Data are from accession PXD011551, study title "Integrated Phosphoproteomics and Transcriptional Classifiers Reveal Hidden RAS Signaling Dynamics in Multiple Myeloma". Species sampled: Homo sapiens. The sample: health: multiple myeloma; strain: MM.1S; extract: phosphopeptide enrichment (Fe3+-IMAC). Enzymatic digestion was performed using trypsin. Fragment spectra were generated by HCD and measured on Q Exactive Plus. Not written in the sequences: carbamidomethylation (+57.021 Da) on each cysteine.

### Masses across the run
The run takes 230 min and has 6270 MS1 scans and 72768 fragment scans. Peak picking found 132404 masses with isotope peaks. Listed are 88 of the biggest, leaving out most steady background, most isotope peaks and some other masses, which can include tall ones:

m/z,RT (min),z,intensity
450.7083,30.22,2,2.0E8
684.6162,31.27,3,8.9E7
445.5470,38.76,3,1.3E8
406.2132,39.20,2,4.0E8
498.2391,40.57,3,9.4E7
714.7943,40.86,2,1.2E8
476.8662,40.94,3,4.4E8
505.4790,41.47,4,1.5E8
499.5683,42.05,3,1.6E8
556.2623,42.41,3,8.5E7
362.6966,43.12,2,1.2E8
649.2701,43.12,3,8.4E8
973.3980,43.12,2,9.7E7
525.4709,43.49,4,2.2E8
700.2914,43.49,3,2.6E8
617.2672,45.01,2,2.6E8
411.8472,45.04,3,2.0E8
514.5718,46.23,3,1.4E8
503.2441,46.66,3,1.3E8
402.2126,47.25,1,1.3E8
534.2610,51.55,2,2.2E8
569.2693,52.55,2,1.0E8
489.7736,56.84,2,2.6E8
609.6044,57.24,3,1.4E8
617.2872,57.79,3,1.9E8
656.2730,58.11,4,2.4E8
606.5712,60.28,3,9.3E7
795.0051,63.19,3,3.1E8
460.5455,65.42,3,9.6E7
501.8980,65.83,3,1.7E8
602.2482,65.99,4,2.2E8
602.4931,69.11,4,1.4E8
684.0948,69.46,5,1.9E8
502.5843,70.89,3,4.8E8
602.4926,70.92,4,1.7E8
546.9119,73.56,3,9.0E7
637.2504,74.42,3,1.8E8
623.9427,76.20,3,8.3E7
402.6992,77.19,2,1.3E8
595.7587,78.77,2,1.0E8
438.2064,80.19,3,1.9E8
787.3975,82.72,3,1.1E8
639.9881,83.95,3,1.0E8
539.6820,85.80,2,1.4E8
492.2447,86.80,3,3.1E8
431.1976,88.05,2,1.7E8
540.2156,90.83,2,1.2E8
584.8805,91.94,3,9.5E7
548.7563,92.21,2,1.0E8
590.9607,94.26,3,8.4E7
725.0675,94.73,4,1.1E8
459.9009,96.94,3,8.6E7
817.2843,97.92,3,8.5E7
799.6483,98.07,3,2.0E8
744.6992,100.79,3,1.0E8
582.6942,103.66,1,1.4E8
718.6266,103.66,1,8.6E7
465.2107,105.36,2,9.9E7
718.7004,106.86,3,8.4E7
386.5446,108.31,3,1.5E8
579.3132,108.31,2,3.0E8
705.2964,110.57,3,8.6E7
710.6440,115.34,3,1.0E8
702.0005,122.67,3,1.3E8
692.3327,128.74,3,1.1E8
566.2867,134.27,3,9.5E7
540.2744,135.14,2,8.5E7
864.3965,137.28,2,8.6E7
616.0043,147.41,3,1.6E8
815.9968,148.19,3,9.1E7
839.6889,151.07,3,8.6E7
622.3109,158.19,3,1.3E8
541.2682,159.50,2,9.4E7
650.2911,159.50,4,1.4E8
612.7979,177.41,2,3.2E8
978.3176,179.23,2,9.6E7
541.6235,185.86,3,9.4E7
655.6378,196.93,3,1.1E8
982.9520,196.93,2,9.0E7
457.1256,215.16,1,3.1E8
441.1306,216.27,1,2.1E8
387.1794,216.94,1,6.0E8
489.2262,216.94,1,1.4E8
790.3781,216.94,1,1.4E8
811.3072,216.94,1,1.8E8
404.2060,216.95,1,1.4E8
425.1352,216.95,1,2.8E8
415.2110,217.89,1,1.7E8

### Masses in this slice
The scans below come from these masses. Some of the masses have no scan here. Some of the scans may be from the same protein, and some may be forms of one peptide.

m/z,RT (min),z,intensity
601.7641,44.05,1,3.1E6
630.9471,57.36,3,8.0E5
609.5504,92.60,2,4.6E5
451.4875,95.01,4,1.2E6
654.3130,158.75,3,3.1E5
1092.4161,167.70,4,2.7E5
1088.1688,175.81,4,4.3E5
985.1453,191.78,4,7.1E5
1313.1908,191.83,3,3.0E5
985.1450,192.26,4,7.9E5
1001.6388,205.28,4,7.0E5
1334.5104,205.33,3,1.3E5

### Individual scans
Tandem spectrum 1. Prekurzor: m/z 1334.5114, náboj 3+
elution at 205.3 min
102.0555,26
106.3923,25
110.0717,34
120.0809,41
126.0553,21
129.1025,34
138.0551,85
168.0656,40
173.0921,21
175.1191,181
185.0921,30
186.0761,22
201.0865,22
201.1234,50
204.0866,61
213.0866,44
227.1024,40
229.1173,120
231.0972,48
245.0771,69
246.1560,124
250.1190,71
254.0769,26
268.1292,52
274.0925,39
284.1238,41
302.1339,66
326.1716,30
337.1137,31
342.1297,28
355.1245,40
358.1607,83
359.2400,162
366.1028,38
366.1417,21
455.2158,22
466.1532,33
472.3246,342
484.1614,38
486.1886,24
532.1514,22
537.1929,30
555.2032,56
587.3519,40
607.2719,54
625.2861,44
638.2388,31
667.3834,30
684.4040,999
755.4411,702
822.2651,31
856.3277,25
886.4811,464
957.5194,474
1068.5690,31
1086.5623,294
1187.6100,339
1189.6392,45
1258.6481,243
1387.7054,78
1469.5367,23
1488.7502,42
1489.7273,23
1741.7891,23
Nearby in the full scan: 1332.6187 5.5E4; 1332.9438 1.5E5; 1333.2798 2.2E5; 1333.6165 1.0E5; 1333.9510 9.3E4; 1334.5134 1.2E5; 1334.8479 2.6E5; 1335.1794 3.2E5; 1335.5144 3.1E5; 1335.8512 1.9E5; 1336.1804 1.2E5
Top candidate: IDEPST[Phospho]PYHSMMGDDEDACS[Phospho]DTEATEAMAPDILAR (very weak); alternatively IDEPS[Phospho]TPYHSMMGDDEDACS[Phospho]DTEATEAMAPDILAR (very weak); alternatively IDEPSTPYHS[Phospho]MMGDDEDACS[Phospho]DTEATEAMAPDILAR (very weak); alternatively IDEPST[Phospho]PYHS[Phospho]MMGDDEDACSDTEATEAMAPDILAR (very weak)
The peaks do not settle the modification site.
From: Protein phosphatase inhibitor 2 (PPP1R2, P41236), if the peptide is right
Marked peaks (first sequence):
- y1, 175.1191
- y2, 246.1560
- y3, 359.2400
- y4, 472.3246
- y5, 587.3519
- y6, 684.4040
- y7, 755.4411
- y8, 886.4811
- y9, 957.5194
- y10, 1086.5623
- y11, 1187.6100
- y12, 1258.6481
- y14, 1488.7502
- b2, 229.1173
- b3, 358.1607
- b4, 455.2158
- b12, 1469.5367
- y6-NH3, 667.3834
- b6-H3PO4, 625.2861
- a2, 201.1234
- AT internal, 173.0921
- PS internal, 185.0921
- EA internal, 201.0865
- PD internal, 213.0866
- EP internal, 227.1024
- TE internal, 231.0972
- DE internal, 245.0771
- APD internal, 284.1238
- TEA internal, 302.1339
- PDI internal, 326.1716
- DEP internal, 342.1297
- Imm-E, 102.0555
- Imm-H, 110.0717

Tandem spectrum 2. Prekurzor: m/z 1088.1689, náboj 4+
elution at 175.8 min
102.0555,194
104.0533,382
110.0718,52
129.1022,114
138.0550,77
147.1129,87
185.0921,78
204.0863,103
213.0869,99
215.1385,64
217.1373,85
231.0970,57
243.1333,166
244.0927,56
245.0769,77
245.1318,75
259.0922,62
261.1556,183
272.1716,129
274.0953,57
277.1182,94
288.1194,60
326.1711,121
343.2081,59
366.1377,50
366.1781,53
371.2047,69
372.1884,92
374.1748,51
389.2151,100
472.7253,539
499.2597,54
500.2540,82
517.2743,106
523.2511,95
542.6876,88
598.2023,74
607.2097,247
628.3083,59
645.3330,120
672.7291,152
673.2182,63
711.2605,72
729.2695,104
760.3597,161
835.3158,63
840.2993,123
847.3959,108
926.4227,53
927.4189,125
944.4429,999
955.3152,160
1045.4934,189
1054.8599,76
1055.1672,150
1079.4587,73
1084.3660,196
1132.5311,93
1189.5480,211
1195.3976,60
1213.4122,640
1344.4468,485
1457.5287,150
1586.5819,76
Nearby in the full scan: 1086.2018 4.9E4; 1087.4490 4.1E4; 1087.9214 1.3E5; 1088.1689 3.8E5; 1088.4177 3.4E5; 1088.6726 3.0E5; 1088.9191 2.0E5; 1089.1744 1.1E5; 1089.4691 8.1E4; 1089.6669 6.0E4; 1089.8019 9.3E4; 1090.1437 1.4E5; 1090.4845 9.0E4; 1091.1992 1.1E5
Top candidate: DLHDDDEDEEMLET[Phospho]ADGESMNTEESNQGSTPSDQQQNK picked at isotope +1 (very weak); alternatively DLHDDDEDEEMLETADGES[Phospho]MNTEESNQGSTPSDQQQNK picked at isotope +1 (very weak); alternatively DLHDDDEDEEMLETADGESMNTEES[Phospho]NQGSTPSDQQQNK picked at isotope +1 (very weak); alternatively DLHDDDEDEEMLETADGESMNT[Phospho]EESNQGSTPSDQQQNK picked at isotope +1 (very weak)
The peaks do not settle the modification site.
From: Protein phosphatase inhibitor 2 (PPP1R2, P41236) (or a close relative)
Marked peaks (first sequence):
- y1, 147.1129
- y2, 261.1556
- y3, 389.2151
- y4, 517.2743
- y5, 645.3330
- y6, 760.3597
- y7, 847.3959
- y8, 944.4429
- y8++, 472.7253
- y9, 1045.4934
- y9++, 523.2511
- y10, 1132.5311
- y11, 1189.5480
- b3, 366.1781
- b6, 711.2605
- b7, 840.2993
- b8, 955.3152
- b9, 1084.3660
- b9++, 542.6876
- b10, 1213.4122
- b10++, 607.2097
- b11, 1344.4468
- b11++, 672.7291
- b12, 1457.5287
- b12++, 729.2695
- b13, 1586.5819
- y1-H2O, 129.1022
- y3-H2O, 371.2047
- y3-NH3, 372.1884
- y4-H2O, 499.2597
- y4-NH3, 500.2540
- y5-NH3, 628.3083
- y8-H2O, 926.4227
- y8-NH3, 927.4189
- b10-H2O, 1195.3976
- b10-H2O++, 598.2023
- b14-H3PO4++, 835.3158
- PS internal, 185.0921
- TE-H2O internal, 213.0869
- LE-CO internal, 215.1385
- ML-CO internal, 217.1373
- TE internal, 231.0970
- LE internal, 243.1333
- DQ internal, 244.0927
- DE internal, 245.0769
- ML internal, 245.1318
- EE internal, 259.0922
- EML internal, 374.1748
- Imm-E, 102.0555
- Imm-M, 104.0533
- Imm-H, 110.0718

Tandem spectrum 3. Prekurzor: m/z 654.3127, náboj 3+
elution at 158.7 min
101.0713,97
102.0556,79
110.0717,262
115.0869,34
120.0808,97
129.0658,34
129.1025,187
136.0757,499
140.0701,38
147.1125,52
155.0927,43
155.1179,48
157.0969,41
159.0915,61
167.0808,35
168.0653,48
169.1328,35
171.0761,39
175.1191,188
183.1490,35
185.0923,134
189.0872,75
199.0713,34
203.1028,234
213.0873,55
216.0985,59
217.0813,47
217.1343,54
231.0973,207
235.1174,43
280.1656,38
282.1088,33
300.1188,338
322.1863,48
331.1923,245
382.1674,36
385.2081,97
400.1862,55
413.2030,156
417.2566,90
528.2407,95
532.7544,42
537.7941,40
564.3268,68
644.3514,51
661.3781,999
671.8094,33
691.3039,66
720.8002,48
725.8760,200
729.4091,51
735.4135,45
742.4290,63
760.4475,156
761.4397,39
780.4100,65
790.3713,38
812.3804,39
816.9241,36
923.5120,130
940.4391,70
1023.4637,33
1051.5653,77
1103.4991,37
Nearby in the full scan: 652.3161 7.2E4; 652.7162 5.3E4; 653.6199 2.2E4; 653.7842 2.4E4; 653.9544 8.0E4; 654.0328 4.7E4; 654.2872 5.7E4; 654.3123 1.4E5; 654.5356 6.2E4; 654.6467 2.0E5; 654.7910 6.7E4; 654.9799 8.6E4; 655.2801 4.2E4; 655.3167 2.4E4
Top candidate: TES[Phospho]LPSSQQYVPFGGKR (very strong)
From: Rho guanine nucleotide exchange factor TIAM1 (TIAM1, Q13009)
Marked peaks:
- y1, 175.1191
- y4, 417.2566
- y5, 564.3268
- y6, 661.3781
- y6++, 331.1923
- y7, 760.4475
- y8, 923.5120
- y9, 1051.5653
- y13++, 725.8760
- b2, 231.0973
- y6-NH3, 644.3514
- y15-H3PO4++, 816.9241
- b2-H2O, 213.0873
- b3-H3PO4, 300.1188
- b4-H3PO4, 413.2030
- b8-H3PO4, 812.3804
- b9-H3PO4, 940.4391
- b10-H3PO4, 1103.4991
- a2, 203.1028
- PS-CO internal, 157.0969
- PS-H2O internal, 167.0808
- PS internal, 185.0923
- SQ internal, 216.0985
- LPSS internal, 385.2081
- PSSQQ internal, 528.2407
- PSSQQY internal, 691.3039
- Imm-Q, 101.0713
- Imm-E, 102.0556
- Imm-F, 120.0808
- Imm-Y, 136.0757

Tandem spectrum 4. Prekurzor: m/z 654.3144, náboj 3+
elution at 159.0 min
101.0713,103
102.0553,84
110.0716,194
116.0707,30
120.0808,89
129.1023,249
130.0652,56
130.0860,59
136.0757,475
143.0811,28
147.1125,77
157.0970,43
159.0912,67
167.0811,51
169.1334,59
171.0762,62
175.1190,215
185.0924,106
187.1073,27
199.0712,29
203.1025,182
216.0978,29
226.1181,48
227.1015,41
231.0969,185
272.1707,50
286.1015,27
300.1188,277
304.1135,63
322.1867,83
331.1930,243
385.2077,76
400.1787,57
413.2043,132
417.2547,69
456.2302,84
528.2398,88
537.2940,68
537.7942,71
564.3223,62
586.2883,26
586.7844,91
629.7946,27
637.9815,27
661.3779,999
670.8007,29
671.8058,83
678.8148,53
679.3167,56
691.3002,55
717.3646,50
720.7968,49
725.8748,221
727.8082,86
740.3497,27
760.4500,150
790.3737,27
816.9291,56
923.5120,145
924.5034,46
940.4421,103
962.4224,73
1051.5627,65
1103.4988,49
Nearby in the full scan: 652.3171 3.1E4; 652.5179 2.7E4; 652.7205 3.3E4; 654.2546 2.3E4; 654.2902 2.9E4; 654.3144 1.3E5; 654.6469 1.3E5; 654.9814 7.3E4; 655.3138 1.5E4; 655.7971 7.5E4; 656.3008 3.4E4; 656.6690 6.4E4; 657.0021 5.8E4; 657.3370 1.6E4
Same precursor as scan 3 and at about the same time. The peaks in common include that scan's y4, y5, y6, y6++, y7, y8, y9 and y13++.
Top candidate: TES[Phospho]LPSSQQYVPFGGKR (very strong)
From: Rho guanine nucleotide exchange factor TIAM1 (TIAM1, Q13009)
Marked peaks:
- y1, 175.1190
- y4, 417.2547
- y5, 564.3223
- y6, 661.3779
- y6++, 331.1930
- y7, 760.4500
- y8, 923.5120
- y9, 1051.5627
- y13++, 725.8748
- b2, 231.0969
- y13-NH3++, 717.3646
- y15-H3PO4++, 816.9291
- b3-H3PO4, 300.1188
- b4-H3PO4, 413.2043
- b9-H3PO4, 940.4421
- b10-H3PO4, 1103.4988
- a2, 203.1025
- PS-CO internal, 157.0970
- PS-H2O internal, 167.0811
- PS internal, 185.0924
- SQ internal, 216.0978
- LPSS internal, 385.2077
- PSSQQ internal, 528.2398
- PSSQQY internal, 691.3002
- Imm-Q, 101.0713
- Imm-E, 102.0553
- Imm-F, 120.0808
- Imm-Y, 136.0757

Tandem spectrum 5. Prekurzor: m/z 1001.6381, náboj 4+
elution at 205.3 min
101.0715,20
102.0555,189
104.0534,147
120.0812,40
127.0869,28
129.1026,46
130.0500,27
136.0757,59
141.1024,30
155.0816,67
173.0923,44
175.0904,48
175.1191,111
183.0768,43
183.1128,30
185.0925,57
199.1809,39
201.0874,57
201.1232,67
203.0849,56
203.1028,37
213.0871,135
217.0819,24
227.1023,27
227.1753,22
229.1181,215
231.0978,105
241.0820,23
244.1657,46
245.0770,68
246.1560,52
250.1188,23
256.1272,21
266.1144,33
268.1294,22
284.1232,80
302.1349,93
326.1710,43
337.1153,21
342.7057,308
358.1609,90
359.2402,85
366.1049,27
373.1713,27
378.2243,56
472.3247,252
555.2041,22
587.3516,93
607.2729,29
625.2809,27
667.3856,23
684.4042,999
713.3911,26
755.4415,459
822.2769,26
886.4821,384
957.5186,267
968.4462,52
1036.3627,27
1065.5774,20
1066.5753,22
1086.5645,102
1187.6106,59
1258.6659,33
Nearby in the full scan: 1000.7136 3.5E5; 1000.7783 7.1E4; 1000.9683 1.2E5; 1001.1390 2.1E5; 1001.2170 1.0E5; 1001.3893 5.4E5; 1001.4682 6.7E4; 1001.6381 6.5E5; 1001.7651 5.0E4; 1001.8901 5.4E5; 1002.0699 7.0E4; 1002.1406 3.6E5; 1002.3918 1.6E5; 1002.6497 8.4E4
Top candidate: IDEPST[Phospho]PYHS[Phospho]MMGDDEDACSDTEATEAMAPDILAR picked at isotope +2 (very weak); alternatively IDEPST[Phospho]PYHSMMGDDEDACS[Phospho]DTEATEAMAPDILAR picked at isotope +2 (very weak); alternatively IDEPS[Phospho]TPYHS[Phospho]MMGDDEDACSDTEATEAMAPDILAR picked at isotope +2 (very weak); alternatively IDEPSTPYHS[Phospho]MMGDDEDACS[Phospho]DTEATEAMAPDILAR picked at isotope +2 (very weak)
The peaks do not settle the modification site.
From: Protein phosphatase inhibitor 2 (PPP1R2, P41236), if the peptide is right
Marked peaks (first sequence):
- y1, 175.1191
- y2, 246.1560
- y3, 359.2402
- y4, 472.3247
- y5, 587.3516
- y6, 684.4042
- y6++, 342.7057
- y7, 755.4415
- y7++, 378.2243
- y8, 886.4821
- y9, 957.5186
- y10, 1086.5645
- y11, 1187.6106
- b2, 229.1181
- b3, 358.1609
- b6-H3PO4, 625.2809
- a2, 201.1232
- AT-H2O internal, 155.0816
- AT internal, 173.0923
- AM-CO internal, 175.0904
- EA-H2O internal, 183.0768
- PS internal, 185.0925
- IL-CO internal, 199.1809
- EA internal, 201.0874
- AM internal, 203.0849
- TE-CO internal, 203.1028
- PD internal, 213.0871
- DT internal, 217.0819
- EP internal, 227.1023
- IL internal, 227.1753
- TE internal, 231.0978
- DE internal, 245.0770
- APD internal, 284.1232
- TEA internal, 302.1349
- PDI internal, 326.1710
- PST[Phospho] internal, 366.1049
- ATEA internal, 373.1713
- Imm-E, 102.0555
- Imm-M, 104.0534
- Imm-Y, 136.0757

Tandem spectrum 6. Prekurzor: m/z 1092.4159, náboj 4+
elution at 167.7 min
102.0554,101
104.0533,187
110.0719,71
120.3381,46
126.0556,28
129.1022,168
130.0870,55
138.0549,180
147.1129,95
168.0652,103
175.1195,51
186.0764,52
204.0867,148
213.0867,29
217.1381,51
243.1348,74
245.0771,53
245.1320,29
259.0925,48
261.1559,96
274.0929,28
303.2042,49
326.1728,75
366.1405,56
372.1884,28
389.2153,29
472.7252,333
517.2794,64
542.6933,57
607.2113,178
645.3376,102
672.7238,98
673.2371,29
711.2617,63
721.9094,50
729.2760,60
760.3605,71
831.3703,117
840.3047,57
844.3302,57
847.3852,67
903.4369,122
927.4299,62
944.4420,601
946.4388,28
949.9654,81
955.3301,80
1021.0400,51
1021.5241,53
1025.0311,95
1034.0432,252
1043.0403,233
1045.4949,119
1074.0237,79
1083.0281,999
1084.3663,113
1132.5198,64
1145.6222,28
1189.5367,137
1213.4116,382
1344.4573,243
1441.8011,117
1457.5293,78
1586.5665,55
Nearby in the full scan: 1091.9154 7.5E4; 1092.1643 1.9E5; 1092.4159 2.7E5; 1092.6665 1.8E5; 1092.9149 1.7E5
Top candidate: DLHDDDEDEEMLETADGES[Phospho]M[Oxidation]NTEESNQGSTPSDQQQNK picked at isotope +2 (very weak); alternatively DLHDDDEDEEMLETADGESM[Oxidation]NTEES[Phospho]NQGSTPSDQQQNK picked at isotope +2 (very weak); alternatively DLHDDDEDEEMLETADGESM[Oxidation]NT[Phospho]EESNQGSTPSDQQQNK picked at isotope +2 (very weak); alternatively DLHDDDEDEEMLET[Phospho]ADGESM[Oxidation]NTEESNQGSTPSDQQQNK picked at isotope +2 (very weak)
The peaks do not settle the modification site.
From: Protein phosphatase inhibitor 2 (PPP1R2, P41236) (or a close relative)
Marked peaks (first sequence):
- y1, 147.1129
- y2, 261.1559
- y3, 389.2153
- y4, 517.2794
- y5, 645.3376
- y6, 760.3605
- y7, 847.3852
- y8, 944.4420
- y8++, 472.7252
- y9, 1045.4949
- y10, 1132.5198
- y11, 1189.5367
- b6, 711.2617
- b7, 840.3047
- b8, 955.3301
- b9, 1084.3663
- b9++, 542.6933
- b10, 1213.4116
- b10++, 607.2113
- b11, 1344.4573
- b11++, 672.7238
- b12, 1457.5293
- b12++, 729.2760
- b13, 1586.5665
- b14++, 844.3302
- y1-H2O, 129.1022
- y1-NH3, 130.0870
- y3-NH3, 372.1884
- y8-NH3, 927.4299
- ML-CO internal, 217.1381
- LE internal, 243.1348
- DE internal, 245.0771
- ML internal, 245.1320
- EE internal, 259.0925
- Imm-E, 102.0554
- Imm-M, 104.0533
- Imm-H, 110.0719

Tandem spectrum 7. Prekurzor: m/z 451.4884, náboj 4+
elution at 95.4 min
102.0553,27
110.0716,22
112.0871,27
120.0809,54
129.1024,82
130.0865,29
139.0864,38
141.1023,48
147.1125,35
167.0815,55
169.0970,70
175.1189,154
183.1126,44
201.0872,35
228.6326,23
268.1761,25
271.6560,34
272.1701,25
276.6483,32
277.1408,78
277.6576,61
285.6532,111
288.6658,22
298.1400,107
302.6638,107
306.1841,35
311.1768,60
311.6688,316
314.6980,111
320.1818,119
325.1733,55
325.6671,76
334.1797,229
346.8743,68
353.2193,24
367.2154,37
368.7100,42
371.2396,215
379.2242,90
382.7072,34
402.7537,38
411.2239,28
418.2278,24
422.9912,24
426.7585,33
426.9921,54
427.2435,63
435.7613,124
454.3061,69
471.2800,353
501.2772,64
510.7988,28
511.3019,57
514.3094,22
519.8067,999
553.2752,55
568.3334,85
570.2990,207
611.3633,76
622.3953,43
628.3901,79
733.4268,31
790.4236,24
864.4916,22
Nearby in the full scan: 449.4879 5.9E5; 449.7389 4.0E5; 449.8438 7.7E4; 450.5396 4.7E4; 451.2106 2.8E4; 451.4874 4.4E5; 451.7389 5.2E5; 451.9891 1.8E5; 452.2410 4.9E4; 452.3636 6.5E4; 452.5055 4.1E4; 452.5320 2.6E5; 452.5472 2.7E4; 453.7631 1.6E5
Top candidate: no peptide assigned

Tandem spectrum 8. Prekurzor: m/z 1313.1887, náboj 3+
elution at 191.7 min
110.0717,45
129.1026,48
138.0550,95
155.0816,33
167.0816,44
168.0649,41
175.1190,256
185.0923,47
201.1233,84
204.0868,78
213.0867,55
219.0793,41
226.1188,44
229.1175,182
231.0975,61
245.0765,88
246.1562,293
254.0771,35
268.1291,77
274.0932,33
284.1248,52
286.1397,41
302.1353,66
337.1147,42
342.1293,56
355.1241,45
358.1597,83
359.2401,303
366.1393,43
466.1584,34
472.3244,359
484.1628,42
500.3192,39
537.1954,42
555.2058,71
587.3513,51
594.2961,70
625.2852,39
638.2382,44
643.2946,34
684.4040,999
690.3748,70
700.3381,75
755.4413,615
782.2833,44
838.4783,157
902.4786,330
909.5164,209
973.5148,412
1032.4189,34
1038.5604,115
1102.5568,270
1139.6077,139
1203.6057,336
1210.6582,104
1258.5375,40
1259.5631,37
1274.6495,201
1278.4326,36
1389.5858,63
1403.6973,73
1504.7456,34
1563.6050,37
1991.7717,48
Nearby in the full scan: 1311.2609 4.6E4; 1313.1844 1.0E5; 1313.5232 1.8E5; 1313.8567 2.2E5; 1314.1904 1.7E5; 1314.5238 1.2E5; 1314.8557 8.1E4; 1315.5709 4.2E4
Top candidate: IDEPSTPYHSMMGDDEDACS[Phospho]DTEATEAM[Oxidation]APDILAR (strong); alternatively IDEPSTPYHSMMGDDEDACSDT[Phospho]EATEAM[Oxidation]APDILAR (very weak)
The peaks do not settle the modification site.
From: Protein phosphatase inhibitor 2 (PPP1R2, P41236)
Marked peaks (first sequence):
- y1, 175.1190
- y2, 246.1562
- y3, 359.2401
- y4, 472.3244
- y5, 587.3513
- y6, 684.4040
- y7, 755.4413
- y8, 902.4786
- y9, 973.5148
- y10, 1102.5568
- y11, 1203.6057
- y12, 1274.6495
- b2, 229.1175
- b3, 358.1597
- b6, 643.2946
- b11, 1258.5375
- b12, 1389.5858
- b18, 1991.7717
- y8-CH4SO, 838.4783
- y9-CH4SO, 909.5164
- y10-CH4SO, 1038.5604
- y11-CH4SO, 1139.6077
- b6-H2O, 625.2852
- a2, 201.1233
- PS-H2O internal, 167.0816
- PS internal, 185.0923
- PD internal, 213.0867
- SM internal, 219.0793
- TE internal, 231.0975
- DE internal, 245.0765
- PST-H2O internal, 268.1291
- APD internal, 284.1248
- PST internal, 286.1397
- TEA internal, 302.1353
- DEP internal, 342.1293
- Imm-H, 110.0717

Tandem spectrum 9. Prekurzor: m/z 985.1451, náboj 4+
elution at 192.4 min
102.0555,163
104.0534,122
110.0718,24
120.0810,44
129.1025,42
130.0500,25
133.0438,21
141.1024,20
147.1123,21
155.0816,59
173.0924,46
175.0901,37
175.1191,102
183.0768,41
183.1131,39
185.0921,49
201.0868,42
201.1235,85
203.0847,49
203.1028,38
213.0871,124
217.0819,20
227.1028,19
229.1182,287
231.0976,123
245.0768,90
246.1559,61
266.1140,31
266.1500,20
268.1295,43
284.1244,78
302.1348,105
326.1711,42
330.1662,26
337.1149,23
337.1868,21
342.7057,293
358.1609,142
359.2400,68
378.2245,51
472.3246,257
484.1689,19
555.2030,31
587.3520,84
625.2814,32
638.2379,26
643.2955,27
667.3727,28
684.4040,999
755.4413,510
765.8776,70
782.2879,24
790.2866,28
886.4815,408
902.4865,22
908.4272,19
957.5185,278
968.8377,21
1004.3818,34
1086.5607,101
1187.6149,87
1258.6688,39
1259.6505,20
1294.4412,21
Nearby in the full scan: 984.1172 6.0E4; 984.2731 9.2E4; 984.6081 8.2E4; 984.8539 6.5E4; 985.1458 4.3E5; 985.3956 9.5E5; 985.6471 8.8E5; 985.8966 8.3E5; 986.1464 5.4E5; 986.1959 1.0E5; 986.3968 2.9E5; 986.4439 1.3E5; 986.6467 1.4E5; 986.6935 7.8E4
Top candidate: IDEPSTPYHSM[Oxidation]MGDDEDACS[Phospho]DTEATEAMAPDILAR (very weak); alternatively IDEPSTPYHSMM[Oxidation]GDDEDACS[Phospho]DTEATEAMAPDILAR (very weak); alternatively IDEPSTPYHSM[Oxidation]MGDDEDACSDT[Phospho]EATEAMAPDILAR (very weak); alternatively IDEPSTPYHS[Phospho]M[Oxidation]MGDDEDACSDTEATEAMAPDILAR (very weak)
The peaks do not settle the modification site.
From: Protein phosphatase inhibitor 2 (PPP1R2, P41236)
Marked peaks (first sequence):
- y1, 175.1191
- y2, 246.1559
- y3, 359.2400
- y4, 472.3246
- y5, 587.3520
- y6, 684.4040
- y6++, 342.7057
- y7, 755.4413
- y7++, 378.2245
- y8, 886.4815
- y9, 957.5185
- y10, 1086.5607
- y11, 1187.6149
- b2, 229.1182
- b3, 358.1609
- b6, 643.2955
- b18++, 1004.3818
- y6-NH3, 667.3727
- b6-H2O, 625.2814
- a2, 201.1235
- a3, 330.1662
- AT-H2O internal, 155.0816
- AT internal, 173.0924
- AM-CO internal, 175.0901
- EA-H2O internal, 183.0768
- PS internal, 185.0921
- EA internal, 201.0868
- AM internal, 203.0847
- TE-CO internal, 203.1028
- PD internal, 213.0871
- DT internal, 217.0819
- EP internal, 227.1028
- TE internal, 231.0976
- DE internal, 245.0768
- APD internal, 284.1244
- TEA internal, 302.1348
- PDI internal, 326.1711
- Imm-E, 102.0555
- Imm-M, 104.0534
- Imm-H, 110.0718
- Imm-C(cam), 133.0438

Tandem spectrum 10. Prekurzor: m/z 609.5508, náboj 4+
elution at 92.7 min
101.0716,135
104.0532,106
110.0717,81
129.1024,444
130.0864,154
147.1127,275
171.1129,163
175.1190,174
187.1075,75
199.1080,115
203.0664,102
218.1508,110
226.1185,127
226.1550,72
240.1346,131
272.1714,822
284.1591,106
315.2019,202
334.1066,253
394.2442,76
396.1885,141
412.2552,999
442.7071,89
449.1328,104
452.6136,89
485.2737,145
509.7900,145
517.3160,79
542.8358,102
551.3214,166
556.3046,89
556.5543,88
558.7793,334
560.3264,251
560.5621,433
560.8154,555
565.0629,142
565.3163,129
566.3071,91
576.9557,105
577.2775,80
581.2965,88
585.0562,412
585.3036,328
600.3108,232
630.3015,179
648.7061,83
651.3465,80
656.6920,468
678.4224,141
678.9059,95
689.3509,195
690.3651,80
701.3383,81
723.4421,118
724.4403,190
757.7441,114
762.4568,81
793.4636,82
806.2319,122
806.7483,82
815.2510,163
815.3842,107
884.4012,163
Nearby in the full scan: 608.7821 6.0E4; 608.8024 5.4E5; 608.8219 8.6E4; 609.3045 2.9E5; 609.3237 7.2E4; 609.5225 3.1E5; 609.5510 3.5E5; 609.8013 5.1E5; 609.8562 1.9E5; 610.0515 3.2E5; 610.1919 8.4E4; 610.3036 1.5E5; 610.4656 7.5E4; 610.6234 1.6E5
Top candidate: RVGMADANS[Phospho]PPKPLSKPRT[Phospho]PR (moderate); alternatively RVGMADANS[Phospho]PPKPLS[Phospho]KPRTPR (very weak)
The peaks do not settle the modification site.
From: DNA (cytosine-5)-methyltransferase 1 (DNMT1, P26358)
Marked peaks (first sequence):
- y1, 175.1190
- y2, 272.1714
- y9++, 566.3071
- y12+++, 485.2737
- b6, 630.3015
- b7, 701.3383
- b8, 815.3842
- y9-H3PO4++, 517.3160
- y12-H3PO4++, 678.4224
- b9-H3PO4, 884.4012
- b9-H3PO4++, 442.7071
- precursor-H3PO4++++, 585.0562
- Imm-M, 104.0532
- precursor-H3PO4++++ isotope, 585.3036

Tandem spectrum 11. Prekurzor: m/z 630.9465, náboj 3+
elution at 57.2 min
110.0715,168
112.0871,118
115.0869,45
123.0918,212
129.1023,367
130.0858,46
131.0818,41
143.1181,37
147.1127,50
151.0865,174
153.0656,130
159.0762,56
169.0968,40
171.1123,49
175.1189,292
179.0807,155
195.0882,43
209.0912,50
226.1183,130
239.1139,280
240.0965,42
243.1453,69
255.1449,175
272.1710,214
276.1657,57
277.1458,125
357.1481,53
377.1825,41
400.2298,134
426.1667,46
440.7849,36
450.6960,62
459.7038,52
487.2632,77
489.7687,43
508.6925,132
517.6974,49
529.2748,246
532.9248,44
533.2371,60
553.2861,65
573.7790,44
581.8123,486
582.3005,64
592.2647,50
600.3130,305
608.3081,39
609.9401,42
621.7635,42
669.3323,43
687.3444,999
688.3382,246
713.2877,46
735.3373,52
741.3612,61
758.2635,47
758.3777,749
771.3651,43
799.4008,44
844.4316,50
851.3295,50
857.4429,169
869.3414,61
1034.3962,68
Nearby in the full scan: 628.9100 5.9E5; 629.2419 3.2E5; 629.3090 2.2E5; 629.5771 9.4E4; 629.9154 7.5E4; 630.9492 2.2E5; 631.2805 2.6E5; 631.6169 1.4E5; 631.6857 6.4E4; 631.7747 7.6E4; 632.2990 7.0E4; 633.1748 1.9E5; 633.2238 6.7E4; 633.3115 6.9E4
Top candidate: NKTS[Phospho]TTSSM[Oxidation]VASAEQPR (weak); alternatively NKT[Phospho]STTSSM[Oxidation]VASAEQPR (very weak); alternatively NKTST[Phospho]TSSM[Oxidation]VASAEQPR (very weak); alternatively NKTSTT[Phospho]SSM[Oxidation]VASAEQPR (very weak)
The peaks do not settle the modification site.
From: Protein phosphatase inhibitor 2 (PPP1R2, P41236) (or a close relative)
Marked peaks (first sequence):
- y1, 175.1189
- y2, 272.1710
- y3, 400.2298
- y4, 529.2748
- y5, 600.3130
- y6, 687.3444
- y7, 758.3777
- y8, 857.4429
- b2, 243.1453
- b6, 713.2877
- b6++, 357.1481
- b9, 1034.3962
- b9++, 517.6974
- y2-NH3, 255.1449
- y5-H2O, 582.3005
- y6-H2O, 669.3323
- y7-NH3, 741.3612
- b2-NH3, 226.1183
- b8-H2O, 869.3414
- b9-H2O++, 508.6925
- AS-CO internal, 131.0818
- VA-CO internal, 143.1181
- AS internal, 159.0762
- VA internal, 171.1123
- Imm-R-NH3, 112.0871

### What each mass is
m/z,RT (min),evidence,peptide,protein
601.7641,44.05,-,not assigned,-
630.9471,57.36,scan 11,NKTS[Phospho]TTSSM[Oxidation]VASAEQPR (site uncertain),PPP1R2 (or a close relative)
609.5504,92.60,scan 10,RVGMADANS[Phospho]PPKPLSKPRT[Phospho]PR (site uncertain),DNMT1
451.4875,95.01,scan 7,not assigned,-
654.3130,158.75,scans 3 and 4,TES[Phospho]LPSSQQYVPFGGKR,TIAM1
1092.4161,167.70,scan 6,DLHDDDEDEEMLETADGES[Phospho]M[Oxidation]NTEESNQGSTPSDQQQNK picked at isotope +2 (site uncertain),PPP1R2 (or a close relative)
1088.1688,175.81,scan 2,DLHDDDEDEEMLET[Phospho]ADGESMNTEESNQGSTPSDQQQNK picked at isotope +1 (site uncertain),PPP1R2 (or a close relative)
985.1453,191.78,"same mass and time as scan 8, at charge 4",IDEPSTPYHSMMGDDEDACS[Phospho]DTEATEAM[Oxidation]APDILAR (site uncertain),PPP1R2
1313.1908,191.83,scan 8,IDEPSTPYHSMMGDDEDACS[Phospho]DTEATEAM[Oxidation]APDILAR (site uncertain),PPP1R2
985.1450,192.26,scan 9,IDEPSTPYHSM[Oxidation]MGDDEDACS[Phospho]DTEATEAMAPDILAR (site uncertain),PPP1R2
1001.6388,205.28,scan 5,IDEPST[Phospho]PYHS[Phospho]MMGDDEDACSDTEATEAMAPDILAR picked at isotope +2 (only a guess),"PPP1R2, if the peptide is right"
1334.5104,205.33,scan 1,IDEPST[Phospho]PYHSMMGDDEDACS[Phospho]DTEATEAMAPDILAR (only a guess),"PPP1R2, if the peptide is right"

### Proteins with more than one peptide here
- Scans 2, 6, 8, 9 and 11: 3 peptides of Protein phosphatase inhibitor 2 (PPP1R2, P41236). These scans cover residues 17-33, 68-102 and 164-201 of its 205 residues. 2 of the peptides could also come from a close relative. Scans 1 and 5 may belong here too.